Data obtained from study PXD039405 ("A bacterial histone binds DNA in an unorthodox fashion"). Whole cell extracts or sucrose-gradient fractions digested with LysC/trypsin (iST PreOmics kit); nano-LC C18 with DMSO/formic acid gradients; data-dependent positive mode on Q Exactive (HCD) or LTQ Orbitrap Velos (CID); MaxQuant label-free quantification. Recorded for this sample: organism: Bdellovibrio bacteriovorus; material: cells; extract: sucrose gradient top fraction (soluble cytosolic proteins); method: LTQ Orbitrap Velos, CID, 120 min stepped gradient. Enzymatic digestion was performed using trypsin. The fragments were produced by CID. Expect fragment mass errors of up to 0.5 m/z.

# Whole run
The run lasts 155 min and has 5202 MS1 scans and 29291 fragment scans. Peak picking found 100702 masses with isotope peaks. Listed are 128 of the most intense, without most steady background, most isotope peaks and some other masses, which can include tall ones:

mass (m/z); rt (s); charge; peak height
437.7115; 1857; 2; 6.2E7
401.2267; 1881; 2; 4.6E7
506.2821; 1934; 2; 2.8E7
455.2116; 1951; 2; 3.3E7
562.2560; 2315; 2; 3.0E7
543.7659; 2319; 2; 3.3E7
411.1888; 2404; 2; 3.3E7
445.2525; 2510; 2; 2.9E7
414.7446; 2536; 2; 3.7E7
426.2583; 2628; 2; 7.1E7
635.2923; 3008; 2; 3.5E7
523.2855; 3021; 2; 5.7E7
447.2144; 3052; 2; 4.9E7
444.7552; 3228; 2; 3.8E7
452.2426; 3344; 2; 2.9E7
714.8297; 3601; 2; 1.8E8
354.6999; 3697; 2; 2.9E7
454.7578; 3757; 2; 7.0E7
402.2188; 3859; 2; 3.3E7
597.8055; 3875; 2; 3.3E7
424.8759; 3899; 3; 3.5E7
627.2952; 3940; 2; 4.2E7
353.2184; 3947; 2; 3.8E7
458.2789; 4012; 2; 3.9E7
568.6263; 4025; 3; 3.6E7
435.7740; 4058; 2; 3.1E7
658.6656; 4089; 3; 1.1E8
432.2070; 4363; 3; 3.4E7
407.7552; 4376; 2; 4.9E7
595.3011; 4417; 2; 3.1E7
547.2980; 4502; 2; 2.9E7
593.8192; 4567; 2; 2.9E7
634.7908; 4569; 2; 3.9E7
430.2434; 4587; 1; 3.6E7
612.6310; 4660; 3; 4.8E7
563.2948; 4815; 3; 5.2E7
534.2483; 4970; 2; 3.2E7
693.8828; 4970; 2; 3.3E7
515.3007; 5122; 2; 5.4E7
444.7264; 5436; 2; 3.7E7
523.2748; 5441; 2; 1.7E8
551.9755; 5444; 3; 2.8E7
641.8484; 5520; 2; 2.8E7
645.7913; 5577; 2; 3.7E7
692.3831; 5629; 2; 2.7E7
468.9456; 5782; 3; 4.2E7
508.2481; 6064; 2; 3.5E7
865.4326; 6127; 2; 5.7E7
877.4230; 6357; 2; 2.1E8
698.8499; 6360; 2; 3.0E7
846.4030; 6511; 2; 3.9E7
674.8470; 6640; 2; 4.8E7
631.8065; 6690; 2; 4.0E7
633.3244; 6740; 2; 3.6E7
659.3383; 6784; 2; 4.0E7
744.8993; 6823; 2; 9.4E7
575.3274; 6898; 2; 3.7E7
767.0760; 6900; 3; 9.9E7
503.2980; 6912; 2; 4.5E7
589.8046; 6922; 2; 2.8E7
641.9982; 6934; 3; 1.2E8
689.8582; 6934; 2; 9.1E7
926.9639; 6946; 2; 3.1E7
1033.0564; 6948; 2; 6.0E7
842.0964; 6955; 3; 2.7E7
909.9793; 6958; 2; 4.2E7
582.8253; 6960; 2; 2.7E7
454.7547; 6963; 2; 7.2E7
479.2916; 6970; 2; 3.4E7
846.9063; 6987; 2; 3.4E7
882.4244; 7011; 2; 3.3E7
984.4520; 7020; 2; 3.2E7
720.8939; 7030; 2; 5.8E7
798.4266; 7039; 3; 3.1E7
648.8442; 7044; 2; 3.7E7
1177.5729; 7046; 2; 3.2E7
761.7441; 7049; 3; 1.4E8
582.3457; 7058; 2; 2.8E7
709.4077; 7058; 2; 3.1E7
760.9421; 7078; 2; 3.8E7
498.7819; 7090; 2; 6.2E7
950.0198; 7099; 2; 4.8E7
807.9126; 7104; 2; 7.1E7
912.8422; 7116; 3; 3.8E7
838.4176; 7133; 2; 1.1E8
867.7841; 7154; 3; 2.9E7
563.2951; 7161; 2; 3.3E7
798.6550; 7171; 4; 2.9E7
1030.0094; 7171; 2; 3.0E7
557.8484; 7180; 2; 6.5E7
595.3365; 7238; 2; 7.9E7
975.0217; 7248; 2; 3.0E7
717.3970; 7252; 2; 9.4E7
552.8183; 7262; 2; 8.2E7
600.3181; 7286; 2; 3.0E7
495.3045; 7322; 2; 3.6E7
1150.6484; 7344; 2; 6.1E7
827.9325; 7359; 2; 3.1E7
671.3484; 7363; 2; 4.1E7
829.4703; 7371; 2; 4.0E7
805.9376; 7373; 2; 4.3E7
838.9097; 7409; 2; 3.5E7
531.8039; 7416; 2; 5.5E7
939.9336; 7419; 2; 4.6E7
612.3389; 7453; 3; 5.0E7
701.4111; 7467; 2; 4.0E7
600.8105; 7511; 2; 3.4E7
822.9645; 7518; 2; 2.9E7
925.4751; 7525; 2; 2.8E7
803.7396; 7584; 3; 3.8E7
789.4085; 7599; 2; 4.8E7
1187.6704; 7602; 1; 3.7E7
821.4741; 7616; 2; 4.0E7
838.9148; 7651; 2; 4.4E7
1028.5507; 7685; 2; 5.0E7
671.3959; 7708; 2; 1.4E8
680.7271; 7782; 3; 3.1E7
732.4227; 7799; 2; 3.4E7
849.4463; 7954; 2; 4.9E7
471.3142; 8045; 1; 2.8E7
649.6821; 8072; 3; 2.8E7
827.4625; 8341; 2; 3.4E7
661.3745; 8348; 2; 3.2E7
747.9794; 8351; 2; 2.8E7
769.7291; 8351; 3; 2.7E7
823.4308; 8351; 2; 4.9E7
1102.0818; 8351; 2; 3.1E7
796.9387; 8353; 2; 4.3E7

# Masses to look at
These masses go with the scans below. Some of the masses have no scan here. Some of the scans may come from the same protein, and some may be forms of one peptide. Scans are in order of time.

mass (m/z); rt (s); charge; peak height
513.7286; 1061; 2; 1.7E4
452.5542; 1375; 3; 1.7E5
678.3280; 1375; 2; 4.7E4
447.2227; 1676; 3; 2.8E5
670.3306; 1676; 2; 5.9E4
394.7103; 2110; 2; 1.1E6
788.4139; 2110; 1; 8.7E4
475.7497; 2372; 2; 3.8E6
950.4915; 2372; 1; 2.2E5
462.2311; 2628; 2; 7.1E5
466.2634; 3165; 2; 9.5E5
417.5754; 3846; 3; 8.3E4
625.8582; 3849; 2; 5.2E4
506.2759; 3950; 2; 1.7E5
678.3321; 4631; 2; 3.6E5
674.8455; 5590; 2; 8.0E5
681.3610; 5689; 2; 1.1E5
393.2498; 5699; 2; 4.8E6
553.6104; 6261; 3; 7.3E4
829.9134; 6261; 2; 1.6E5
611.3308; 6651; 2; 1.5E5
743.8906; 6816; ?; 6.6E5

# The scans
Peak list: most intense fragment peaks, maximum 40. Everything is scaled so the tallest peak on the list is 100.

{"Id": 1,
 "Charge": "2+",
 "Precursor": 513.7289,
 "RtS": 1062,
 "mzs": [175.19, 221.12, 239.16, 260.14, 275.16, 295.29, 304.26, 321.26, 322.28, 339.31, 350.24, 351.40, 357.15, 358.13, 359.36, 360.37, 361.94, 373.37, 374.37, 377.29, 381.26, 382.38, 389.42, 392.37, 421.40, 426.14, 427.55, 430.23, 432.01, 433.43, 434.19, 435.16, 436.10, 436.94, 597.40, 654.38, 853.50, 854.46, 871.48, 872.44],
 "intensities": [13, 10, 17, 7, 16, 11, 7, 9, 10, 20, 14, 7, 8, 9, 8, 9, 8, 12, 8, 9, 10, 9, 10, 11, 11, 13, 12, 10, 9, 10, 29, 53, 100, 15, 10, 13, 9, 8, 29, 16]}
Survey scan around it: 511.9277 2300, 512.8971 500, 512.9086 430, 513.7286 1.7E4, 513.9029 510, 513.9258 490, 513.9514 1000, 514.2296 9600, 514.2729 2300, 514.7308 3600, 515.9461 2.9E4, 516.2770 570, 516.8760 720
Peak annotations: y3+ +HHH at 430.23, y5+ +HS at 654.38, b3+ +KED at 373.37, b5+ +HS at 597.40, b7+ +HH at 871.48, b7++ at 436.10, y2-H2O+ at 275.16, b7-H2O+ at 853.50, b7+ iso1 at 872.44
Rank 1: KEDHSHHH (medium, 80%)

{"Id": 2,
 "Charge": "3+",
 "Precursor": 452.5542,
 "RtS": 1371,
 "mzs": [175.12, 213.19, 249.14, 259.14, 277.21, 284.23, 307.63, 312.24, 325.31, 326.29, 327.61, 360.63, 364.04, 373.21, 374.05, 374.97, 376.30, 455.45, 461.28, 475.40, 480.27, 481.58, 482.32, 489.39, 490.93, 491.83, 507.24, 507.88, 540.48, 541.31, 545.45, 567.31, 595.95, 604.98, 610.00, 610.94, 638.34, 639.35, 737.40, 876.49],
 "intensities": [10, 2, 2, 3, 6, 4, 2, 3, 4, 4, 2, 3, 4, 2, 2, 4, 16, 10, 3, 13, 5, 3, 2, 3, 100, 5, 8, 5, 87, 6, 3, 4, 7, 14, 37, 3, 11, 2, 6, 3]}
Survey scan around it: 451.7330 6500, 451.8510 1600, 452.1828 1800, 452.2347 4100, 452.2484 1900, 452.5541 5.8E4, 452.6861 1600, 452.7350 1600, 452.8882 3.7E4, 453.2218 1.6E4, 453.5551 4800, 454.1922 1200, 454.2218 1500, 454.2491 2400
Peak annotations: y1+ +R at 175.12, y8++ at 455.45, y9++ +A at 490.93, y10++ +V at 540.48, y11++ +E at 604.98, b2+ +M[Oxidation]E at 277.21, b9++ at 507.24, y3-H2O+ at 325.31, b2-H2O+ at 259.14, a2+ at 249.14, b3+ or y6++ at 376.30
Rank 1: M[Oxidation]EVASAHRDPAR (high, 99%)

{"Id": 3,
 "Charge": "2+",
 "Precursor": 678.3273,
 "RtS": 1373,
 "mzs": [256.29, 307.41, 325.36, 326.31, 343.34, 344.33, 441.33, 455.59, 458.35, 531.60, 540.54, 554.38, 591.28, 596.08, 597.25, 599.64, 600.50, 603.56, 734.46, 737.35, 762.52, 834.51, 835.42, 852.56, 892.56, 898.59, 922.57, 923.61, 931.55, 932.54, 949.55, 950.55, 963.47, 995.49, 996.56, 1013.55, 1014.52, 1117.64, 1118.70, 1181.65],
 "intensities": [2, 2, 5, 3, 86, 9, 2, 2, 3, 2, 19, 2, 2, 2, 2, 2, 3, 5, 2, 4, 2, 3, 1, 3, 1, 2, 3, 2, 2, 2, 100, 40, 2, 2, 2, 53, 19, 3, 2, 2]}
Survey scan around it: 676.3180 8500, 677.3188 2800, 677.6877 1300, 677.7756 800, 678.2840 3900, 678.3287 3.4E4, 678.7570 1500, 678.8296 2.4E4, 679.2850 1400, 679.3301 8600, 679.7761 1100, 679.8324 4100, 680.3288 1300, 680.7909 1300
Peak annotations: y3+ +PAR at 343.34, y4+ +D at 458.35, y10++ at 540.54, b9+ at 1013.55, b11+ +PA at 1181.65, y3-H2O+ at 325.36, y5-NH3+ at 597.25, y6-NH3+ at 734.46, y10-H2O++ at 531.60, b9+ iso1 at 1014.52
Rank 1: M[Oxidation]EVASAHRDPAR (fairly high, 90%)

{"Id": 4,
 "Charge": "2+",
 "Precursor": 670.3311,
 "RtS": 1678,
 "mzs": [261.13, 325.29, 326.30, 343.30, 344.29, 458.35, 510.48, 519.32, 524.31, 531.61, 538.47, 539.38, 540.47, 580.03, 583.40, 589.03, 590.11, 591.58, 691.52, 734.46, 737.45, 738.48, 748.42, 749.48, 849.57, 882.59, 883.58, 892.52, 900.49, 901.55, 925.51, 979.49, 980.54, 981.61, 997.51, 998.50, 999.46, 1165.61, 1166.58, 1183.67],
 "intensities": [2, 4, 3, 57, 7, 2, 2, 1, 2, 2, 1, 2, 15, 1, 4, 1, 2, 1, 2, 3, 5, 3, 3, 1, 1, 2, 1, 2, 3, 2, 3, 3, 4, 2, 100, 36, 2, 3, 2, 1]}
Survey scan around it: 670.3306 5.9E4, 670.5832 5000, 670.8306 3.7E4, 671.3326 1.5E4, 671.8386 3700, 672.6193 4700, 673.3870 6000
Relative to scan 3, the neutral mass is about 15.99 Da lighter. Recurring here: scan 3's y3+ and y10++. Moved by the same mass: scan 3's b9+ to 997.51, b11+ to 1165.61.
Peak annotations: y3+ +PAR at 343.30, y10++ at 540.47, b2+ +ME at 261.13, b8+ at 882.59, b9+ +D at 997.51, b11+ +PA at 1165.61, b11++ at 583.40, y3-H2O+ at 325.29, y6-NH3+ at 734.46, b9-H2O+ at 979.49, b8+ iso1 at 883.58, b9+ iso1 at 998.50, b11+ iso1 at 1166.58
Rank 1: MEVASAHRDPAR (high, 99%)

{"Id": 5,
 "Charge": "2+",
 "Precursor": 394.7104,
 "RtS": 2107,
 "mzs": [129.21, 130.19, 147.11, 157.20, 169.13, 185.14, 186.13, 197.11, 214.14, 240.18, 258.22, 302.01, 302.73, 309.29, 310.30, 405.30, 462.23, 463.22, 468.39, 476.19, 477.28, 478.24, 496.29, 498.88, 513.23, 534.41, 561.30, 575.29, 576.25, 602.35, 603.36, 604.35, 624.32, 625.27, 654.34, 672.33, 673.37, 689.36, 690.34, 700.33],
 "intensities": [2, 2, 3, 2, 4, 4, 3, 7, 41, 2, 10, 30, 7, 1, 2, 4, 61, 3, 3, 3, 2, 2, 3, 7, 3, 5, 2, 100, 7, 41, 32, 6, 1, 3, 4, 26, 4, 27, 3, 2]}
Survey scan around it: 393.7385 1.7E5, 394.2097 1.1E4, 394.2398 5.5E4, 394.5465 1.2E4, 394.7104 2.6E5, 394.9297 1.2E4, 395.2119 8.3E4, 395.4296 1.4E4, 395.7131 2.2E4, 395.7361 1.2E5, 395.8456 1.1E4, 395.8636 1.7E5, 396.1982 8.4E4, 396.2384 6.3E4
Peak annotations: y1+ +K at 147.11, y3+ +EE at 405.30, y4+ +G at 462.23, y5+ +L at 575.29, y6+ +N at 689.36, b2+ +VN at 214.14, b5+ +LGE at 513.23, y2-H2O+ at 258.22, y6-NH3+ at 672.33, b2-NH3+ at 197.11, b3-NH3+ at 310.30, b5-NH3+ at 496.29, b6-H2O+ at 624.32, b6-NH3+ at 625.27, y4+ iso1 at 463.22, y5+ iso1 at 576.25, y6-NH3+ iso1 at 673.37, y6+ iso1 at 690.34
Rank 1: VNLGEEK (high, 98%)

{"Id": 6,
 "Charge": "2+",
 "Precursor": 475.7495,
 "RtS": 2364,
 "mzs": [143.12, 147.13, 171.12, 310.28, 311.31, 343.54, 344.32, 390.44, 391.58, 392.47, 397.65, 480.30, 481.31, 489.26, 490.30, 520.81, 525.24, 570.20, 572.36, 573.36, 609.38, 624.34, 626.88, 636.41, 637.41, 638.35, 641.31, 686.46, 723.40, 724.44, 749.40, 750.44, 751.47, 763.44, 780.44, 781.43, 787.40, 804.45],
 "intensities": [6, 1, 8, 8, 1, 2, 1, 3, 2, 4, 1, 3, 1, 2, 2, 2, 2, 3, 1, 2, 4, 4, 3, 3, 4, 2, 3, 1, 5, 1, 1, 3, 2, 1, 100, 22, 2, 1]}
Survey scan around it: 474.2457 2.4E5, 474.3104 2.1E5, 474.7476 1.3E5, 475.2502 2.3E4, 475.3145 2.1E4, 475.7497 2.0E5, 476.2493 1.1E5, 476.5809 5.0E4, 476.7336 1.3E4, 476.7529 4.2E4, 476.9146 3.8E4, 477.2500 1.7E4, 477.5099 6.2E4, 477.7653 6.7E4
Peak annotations: y1+ +K at 147.13, y2+ +Y at 310.28, y4+ +AV at 480.30, y5+ +E at 609.38, y6+ +N at 723.40, y7+ +G at 780.44, b2+ +AV at 171.12, b7+ at 641.31, b8+ +Y at 804.45, b6-NH3+ at 525.24, b7-NH3+ at 624.34, a2+ at 143.12, y4+ iso1 at 481.31, y6+ iso1 at 724.44, y7+ iso1 at 781.43
Rank 1: AVGNEAVYK (high, 99%)

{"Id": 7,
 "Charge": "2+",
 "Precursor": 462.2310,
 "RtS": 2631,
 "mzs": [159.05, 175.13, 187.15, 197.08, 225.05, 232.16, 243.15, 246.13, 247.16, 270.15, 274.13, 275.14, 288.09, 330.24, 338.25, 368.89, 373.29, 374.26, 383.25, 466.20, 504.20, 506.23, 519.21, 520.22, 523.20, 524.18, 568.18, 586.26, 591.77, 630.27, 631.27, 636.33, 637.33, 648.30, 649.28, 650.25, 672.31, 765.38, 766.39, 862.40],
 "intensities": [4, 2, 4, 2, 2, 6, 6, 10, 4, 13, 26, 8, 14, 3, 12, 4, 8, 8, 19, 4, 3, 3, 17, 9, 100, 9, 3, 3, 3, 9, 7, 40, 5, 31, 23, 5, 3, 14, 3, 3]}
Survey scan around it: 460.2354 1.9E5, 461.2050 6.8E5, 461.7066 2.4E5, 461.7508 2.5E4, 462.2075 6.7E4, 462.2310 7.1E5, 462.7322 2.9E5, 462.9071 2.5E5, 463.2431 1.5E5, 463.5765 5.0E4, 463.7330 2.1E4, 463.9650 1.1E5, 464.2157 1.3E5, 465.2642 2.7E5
Peak annotations: y1+ +R at 175.13, y2+ +Y at 338.25, y3+ +Q at 466.20, y4+ +G at 523.20, y5+ +L at 636.33, y6+ +E at 765.38, b2+ +AS at 159.05, b3+ +E at 288.09, b6+ +LGQ at 586.26, y4-NH3+ at 506.23, y6-H2O++ at 374.26, b3-H2O+ at 270.15, b6-H2O+ at 568.18, y6++ or b4-H2O+ at 383.25, y4+ iso1 at 524.18, y5+ iso1 at 637.33, y6+ iso1 at 766.39
Rank 1: ASELGQYR (high, 99%)

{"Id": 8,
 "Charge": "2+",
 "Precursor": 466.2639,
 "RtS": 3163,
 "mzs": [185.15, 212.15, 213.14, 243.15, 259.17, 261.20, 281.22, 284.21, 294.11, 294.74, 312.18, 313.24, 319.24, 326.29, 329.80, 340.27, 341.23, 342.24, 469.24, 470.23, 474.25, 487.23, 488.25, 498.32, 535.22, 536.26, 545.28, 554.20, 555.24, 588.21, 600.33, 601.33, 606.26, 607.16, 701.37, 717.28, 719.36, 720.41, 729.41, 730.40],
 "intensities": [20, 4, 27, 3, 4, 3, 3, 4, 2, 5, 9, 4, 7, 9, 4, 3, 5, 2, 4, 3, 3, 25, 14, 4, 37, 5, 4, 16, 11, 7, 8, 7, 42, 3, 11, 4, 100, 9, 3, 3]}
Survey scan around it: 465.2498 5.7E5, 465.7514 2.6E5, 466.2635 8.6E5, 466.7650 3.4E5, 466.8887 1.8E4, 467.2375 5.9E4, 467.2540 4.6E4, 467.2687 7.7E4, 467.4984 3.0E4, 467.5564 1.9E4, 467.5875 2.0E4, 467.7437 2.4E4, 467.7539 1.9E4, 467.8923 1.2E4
Peak annotations: y3+ +SGR at 319.24, y5+ +TD at 535.22, y6+ +A at 606.26, y7+ +I at 719.36, b2+ +LV at 213.14, b3+ +I at 326.29, b5+ +AT at 498.32, y6-H2O+ at 588.21, y7-H2O+ at 701.37, a2+ at 185.15, a8+ at 729.41, y5+ iso1 at 536.26, y6+ iso1 at 607.16, y7+ iso1 at 720.41
Rank 1: LVIATDSGR (high, 99%)

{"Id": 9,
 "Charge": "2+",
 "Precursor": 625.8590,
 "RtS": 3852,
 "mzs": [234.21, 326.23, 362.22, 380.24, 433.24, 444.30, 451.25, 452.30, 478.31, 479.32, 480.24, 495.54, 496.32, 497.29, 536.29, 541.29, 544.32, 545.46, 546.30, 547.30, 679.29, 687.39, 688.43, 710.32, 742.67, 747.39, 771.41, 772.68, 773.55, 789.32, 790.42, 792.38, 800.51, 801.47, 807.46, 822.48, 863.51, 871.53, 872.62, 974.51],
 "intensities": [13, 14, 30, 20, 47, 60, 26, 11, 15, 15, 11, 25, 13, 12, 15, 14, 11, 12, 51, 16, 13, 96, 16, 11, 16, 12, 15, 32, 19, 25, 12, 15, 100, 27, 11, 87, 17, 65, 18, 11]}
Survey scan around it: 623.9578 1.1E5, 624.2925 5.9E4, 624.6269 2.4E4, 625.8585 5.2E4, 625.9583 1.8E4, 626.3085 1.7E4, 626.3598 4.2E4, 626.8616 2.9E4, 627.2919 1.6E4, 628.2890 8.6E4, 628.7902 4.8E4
Peak annotations: y2+ +SK at 234.21, y4+ +PL at 444.30, y7+ +ATA at 687.39, y8+ +L at 800.51, y9+ +A at 871.53, b3+ +EIH at 380.24, b4+ +A at 451.25, b8+ at 807.46, b3-H2O+ at 362.22, b4-H2O+ at 433.24, b5-H2O+ at 546.30, a5+ at 536.29, b4+ iso1 at 452.30, b5-H2O+ iso1 at 547.30, y7+ iso1 at 688.43, y8+ iso1 at 801.47, y9+ iso1 at 872.62
Rank 1: EIHALATAPLSK (high, 99%)

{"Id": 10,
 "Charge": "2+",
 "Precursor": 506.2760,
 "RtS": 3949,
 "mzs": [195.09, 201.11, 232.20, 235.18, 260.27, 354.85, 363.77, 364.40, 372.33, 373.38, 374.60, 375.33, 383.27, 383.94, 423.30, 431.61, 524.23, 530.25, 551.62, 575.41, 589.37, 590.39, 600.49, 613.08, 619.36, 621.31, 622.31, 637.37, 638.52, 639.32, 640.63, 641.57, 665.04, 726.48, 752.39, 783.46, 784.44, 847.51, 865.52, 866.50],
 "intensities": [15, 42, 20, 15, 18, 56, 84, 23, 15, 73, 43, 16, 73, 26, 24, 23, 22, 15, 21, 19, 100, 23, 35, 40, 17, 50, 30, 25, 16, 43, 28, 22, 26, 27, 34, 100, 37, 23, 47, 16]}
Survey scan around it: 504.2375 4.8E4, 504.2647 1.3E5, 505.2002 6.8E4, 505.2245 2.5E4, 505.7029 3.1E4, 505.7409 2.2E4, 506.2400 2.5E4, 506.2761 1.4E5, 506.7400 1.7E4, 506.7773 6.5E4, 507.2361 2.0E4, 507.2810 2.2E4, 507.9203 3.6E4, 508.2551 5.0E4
Peak annotations: y2+ +LK at 260.27, y3+ +I at 373.38, y5+ +TD at 589.37, y6+ +H at 726.48, y6++ at 363.77, y7+ +G at 783.46, b4+ at 423.30, b5+ +T at 524.23, b6+ +D at 639.32, b7+ +I at 752.39, b8+ +L at 865.52, b6-H2O+ at 621.31, b8-H2O+ at 847.51, a2+ at 201.11, y5+ iso1 at 590.39, y7+ iso1 at 784.44, b8+ iso1 at 866.50
Rank 1: DLGHTDILK (high, 99%)

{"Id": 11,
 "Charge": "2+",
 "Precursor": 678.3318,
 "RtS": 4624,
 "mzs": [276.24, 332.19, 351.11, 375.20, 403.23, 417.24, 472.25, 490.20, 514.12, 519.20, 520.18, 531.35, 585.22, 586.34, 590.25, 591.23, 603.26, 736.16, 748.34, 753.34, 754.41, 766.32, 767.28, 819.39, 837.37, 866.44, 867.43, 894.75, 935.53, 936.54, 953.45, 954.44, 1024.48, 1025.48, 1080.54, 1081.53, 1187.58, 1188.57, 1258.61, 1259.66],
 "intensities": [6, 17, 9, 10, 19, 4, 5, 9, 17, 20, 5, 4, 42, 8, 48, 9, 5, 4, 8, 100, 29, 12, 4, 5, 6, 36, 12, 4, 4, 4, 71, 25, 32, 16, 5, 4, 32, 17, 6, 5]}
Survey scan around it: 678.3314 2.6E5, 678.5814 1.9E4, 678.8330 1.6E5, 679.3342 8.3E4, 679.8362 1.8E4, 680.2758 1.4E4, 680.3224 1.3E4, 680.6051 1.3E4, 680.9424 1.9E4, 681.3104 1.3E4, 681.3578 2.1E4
Peak annotations: y2+ +TR at 276.24, y4+ +NE at 519.20, y5+ +A at 590.25, y6+ +Y at 753.34, y7+ +L at 866.44, y8+ +S at 953.45, y9+ +A at 1024.48, y10+ +Y at 1187.58, y11+ +A at 1258.61, b3+ +PAY at 332.19, b4+ +A at 403.23, b5+ +S at 490.20, b6+ +L at 603.26, b7+ +Y at 766.32, b8+ +A at 837.37, b10+ +NE at 1080.54, y8-H2O+ at 935.53, b5-H2O+ at 472.25, b7-H2O+ at 748.34, b8-H2O+ at 819.39, a4+ at 375.20, b6-H2O+ or y10-H2O++ at 585.22, y4+ iso1 at 520.18, y5+ iso1 at 591.23, y6+ iso1 at 754.41, b7+ iso1 at 767.28, y7+ iso1 at 867.43, y8+ iso1 at 954.44, y9+ iso1 at 1025.48, b10+ iso1 at 1081.53, y10+ iso1 at 1188.57, y11+ iso1 at 1259.66
Rank 1: PAYASLYANETR (high, 99%)

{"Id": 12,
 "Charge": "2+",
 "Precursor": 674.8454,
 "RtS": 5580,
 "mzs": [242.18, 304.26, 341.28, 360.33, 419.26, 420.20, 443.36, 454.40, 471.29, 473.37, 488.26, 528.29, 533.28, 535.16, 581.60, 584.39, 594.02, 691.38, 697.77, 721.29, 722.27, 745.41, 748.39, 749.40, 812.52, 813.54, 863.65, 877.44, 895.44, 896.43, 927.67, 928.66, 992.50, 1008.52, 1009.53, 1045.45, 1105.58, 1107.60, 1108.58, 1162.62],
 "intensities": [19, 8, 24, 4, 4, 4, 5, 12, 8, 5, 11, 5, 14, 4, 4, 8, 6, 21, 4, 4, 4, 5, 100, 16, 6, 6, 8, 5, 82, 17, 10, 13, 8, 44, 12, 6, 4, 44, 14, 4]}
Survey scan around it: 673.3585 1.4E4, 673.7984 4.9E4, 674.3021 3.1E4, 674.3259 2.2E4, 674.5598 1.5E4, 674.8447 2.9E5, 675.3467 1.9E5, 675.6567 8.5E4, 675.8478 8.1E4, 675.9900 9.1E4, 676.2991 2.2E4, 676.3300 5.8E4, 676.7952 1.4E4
Peak annotations: y2+ +ER at 304.26, y3+ +D at 419.26, y4+ +N at 533.28, y6+ +SA at 691.38, y7+ +G at 748.39, y8+ +F at 895.44, y9+ +L at 1008.52, y10+ +V at 1107.60, b2+ +IQ at 242.18, b3+ +V at 341.28, b4+ +L at 454.40, b7+ +FGS at 745.41, b10+ +AND at 1045.45, y8-H2O+ at 877.44, b5-NH3+ at 584.39, y7+ iso1 at 749.40, y8+ iso1 at 896.43, y9+ iso1 at 1009.53, y10+ iso1 at 1108.58
Rank 1: IQVLFGSANDER (high, 99%)

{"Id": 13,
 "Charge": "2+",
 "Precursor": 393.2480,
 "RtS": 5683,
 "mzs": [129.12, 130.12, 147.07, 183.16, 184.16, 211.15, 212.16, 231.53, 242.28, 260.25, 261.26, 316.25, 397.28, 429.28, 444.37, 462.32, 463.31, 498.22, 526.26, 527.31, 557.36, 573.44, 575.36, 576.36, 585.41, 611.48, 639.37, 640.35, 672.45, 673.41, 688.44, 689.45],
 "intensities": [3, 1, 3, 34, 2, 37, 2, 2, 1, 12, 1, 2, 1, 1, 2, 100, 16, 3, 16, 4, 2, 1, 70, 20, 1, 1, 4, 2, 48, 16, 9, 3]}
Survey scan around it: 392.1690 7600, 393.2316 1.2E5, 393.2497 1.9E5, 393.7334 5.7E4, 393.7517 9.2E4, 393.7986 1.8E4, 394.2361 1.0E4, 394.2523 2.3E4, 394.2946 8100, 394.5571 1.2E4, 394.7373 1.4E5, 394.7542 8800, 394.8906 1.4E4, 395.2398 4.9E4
Peak annotations: y1+ +K at 147.07, y4+ +PAF at 462.32, y5+ +L at 575.36, y6+ +P at 672.45, b2+ +LP at 211.15, b6+ at 639.37, y1-H2O+ at 129.12, y5-H2O+ at 557.36, a2+ at 183.16, y4+ iso1 at 463.31, y5+ iso1 at 576.36, b6+ iso1 at 640.35, y6+ iso1 at 673.41
Rank 1: LPLPAFK (fairly high, 90%)

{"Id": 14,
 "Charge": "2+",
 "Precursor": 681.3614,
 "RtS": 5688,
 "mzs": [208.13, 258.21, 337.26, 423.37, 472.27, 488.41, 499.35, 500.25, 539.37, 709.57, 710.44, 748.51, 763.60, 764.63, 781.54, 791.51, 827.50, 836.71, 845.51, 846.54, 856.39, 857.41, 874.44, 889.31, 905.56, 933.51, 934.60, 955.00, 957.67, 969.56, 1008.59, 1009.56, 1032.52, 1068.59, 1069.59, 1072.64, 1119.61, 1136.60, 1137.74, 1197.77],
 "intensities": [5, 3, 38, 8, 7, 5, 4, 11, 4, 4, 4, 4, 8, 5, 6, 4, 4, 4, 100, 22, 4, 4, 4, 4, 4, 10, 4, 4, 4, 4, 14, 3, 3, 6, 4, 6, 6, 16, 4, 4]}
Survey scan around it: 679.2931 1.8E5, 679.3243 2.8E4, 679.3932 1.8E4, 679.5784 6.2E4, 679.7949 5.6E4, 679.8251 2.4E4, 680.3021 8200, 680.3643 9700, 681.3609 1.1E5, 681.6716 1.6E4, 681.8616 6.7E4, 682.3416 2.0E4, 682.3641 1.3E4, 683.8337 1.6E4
Peak annotations: y4+ at 488.41, y6+ +IM[Oxidation] at 748.51, y7+ +P at 845.51, y7++ at 423.37, y8+ +Y at 1008.59, y9+ +Q at 1136.60, b7+ at 874.44, y2-H2O+ at 258.21, y7-H2O+ at 827.50, y9-NH3+ at 1119.61, b2-H2O+ at 208.13, b3-NH3+ at 337.26, b4-H2O+ at 499.35, b4-NH3+ at 500.25, b6-NH3+ at 710.44, b7-H2O+ at 856.39, b7-NH3+ at 857.41, b8-H2O+ at 969.56, b9-H2O+ at 1068.59, y7+ iso1 at 846.54, y8+ iso1 at 1009.56, y9+ iso1 at 1137.74
Rank 1: QPQYPIM[Oxidation]LVEK (high, 99%)

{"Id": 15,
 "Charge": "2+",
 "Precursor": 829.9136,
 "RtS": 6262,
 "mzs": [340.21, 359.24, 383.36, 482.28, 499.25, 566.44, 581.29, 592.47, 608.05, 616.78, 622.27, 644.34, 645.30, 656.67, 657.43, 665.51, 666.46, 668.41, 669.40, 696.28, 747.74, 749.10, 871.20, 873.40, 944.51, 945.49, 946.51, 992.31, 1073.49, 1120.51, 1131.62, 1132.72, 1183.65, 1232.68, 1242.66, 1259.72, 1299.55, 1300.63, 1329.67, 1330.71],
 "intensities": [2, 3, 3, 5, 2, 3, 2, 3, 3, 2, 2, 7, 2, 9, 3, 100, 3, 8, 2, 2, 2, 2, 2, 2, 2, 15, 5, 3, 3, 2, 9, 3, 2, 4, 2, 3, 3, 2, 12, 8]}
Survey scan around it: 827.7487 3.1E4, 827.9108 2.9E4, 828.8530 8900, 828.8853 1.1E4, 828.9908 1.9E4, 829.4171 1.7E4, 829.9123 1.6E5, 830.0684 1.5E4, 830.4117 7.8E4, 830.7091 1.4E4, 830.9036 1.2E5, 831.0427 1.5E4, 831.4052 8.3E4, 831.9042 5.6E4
Peak annotations: y3+ +HVK at 383.36, y4+ +V at 482.28, y5+ +V at 581.29, y6+ +S at 668.41, y8+ +NY at 945.49, y9+ +W at 1131.62, y9++ at 566.44, y10+ +T at 1232.68, y11+ +P at 1329.67, y11++ at 665.51, y11-H2O++ at 656.67, b6-H2O+ at 696.28, y6+ iso1 at 669.40, y8+ iso1 at 946.51, y9+ iso1 at 1132.72, y11+ iso1 at 1330.71
Rank 1: DDVPTWNYSVVHVK (high, 99%)

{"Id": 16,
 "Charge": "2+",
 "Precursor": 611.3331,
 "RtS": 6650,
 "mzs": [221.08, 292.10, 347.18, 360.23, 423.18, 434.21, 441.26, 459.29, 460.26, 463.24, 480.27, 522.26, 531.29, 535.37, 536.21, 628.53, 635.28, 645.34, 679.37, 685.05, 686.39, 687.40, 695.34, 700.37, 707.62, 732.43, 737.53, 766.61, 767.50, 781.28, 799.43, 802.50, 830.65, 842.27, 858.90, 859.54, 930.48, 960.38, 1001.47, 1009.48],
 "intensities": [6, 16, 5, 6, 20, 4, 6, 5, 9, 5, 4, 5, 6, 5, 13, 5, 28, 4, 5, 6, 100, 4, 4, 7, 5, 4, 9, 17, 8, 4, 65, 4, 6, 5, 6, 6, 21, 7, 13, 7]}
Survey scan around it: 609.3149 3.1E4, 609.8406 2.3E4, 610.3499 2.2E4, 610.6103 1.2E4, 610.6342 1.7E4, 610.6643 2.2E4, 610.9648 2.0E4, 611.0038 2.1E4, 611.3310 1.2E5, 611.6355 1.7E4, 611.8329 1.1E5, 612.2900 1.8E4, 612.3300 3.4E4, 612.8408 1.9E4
Peak annotations: y6+ at 686.39, y7+ +I at 799.43, y8+ +M at 930.48, y9+ +A at 1001.47, b2+ +GY at 221.08, b3+ +A at 292.10, b4+ +M at 423.18, b5+ +I at 536.21, b6+ +V at 635.28, b7+ +P at 732.43, y6+ iso1 at 687.40
Rank 1: GYAMIVPTLEK (high, 99%)

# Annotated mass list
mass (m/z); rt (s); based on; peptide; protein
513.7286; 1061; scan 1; KEDHSHHH (uncertain); Uncharacterized protein (Q6MKZ7), if the peptide is right
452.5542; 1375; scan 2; M[Oxidation]EVASAHRDPAR; purE
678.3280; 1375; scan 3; M[Oxidation]EVASAHRDPAR; purE
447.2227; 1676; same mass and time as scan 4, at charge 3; MEVASAHRDPAR; purE
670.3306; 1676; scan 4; MEVASAHRDPAR; purE
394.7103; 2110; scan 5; VNLGEEK; Uncharacterized protein (Q6MQG8)
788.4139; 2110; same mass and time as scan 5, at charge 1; VNLGEEK; Uncharacterized protein (Q6MQG8)
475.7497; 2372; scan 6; AVGNEAVYK; Uncharacterized protein (Q6MKZ7)
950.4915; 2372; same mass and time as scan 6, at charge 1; AVGNEAVYK; Uncharacterized protein (Q6MKZ7)
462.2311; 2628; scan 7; ASELGQYR; Uncharacterized protein (Q6MQG8)
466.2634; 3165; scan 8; LVIATDSGR; Uncharacterized protein (Q6MQG8)
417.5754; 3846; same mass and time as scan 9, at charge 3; EIHALATAPLSK; pdxA
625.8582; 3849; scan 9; EIHALATAPLSK; pdxA
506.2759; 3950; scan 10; DLGHTDILK; pdxA
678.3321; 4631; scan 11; PAYASLYANETR; Uncharacterized protein (Q6MQG8)
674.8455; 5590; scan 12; IQVLFGSANDER; purE
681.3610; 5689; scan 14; QPQYPIM[Oxidation]LVEK; dadA
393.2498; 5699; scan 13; LPLPAFK; Uncharacterized protein (Q6MKZ7)
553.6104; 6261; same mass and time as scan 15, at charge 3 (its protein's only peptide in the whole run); DDVPTWNYSVVHVK; paiB (rests on one peptide)
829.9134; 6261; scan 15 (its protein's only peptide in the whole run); DDVPTWNYSVVHVK; paiB (rests on one peptide)
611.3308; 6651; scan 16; GYAMIVPTLEK; dadA
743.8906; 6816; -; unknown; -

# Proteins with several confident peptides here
- Scans 2, 3, 4 and 12: 2 peptides of Phosphoribosylaminoimidazole carboxylase catalytic subunit (purE, Q6MIY6). These scans cover residues 3-14 and 31-42 of its 237 residues.
- Scans 5, 7, 8 and 11: 4 peptides of Uncharacterized protein (Bd0500, Q6MQG8). These scans cover residues 76-92 and 142-160 of its 195 residues.
- Scans 6 and 13: 2 peptides of Uncharacterized protein (Bd2229, Q6MKZ7). These scans cover residues 112-127 of its 142 residues. Scan 1 may belong here too.
- Scans 9 and 10: 2 peptides of Pyridoxal phosphate biosynthetic protein (pdxA, Q3V7R5). These scans cover residues 99-110 and 120-128 of its 316 residues.
- Scans 14 and 16: 2 peptides of D-amino acid dehydrogenase (dadA, Q6MQY0). These scans cover residues 275-296 of its 415 residues.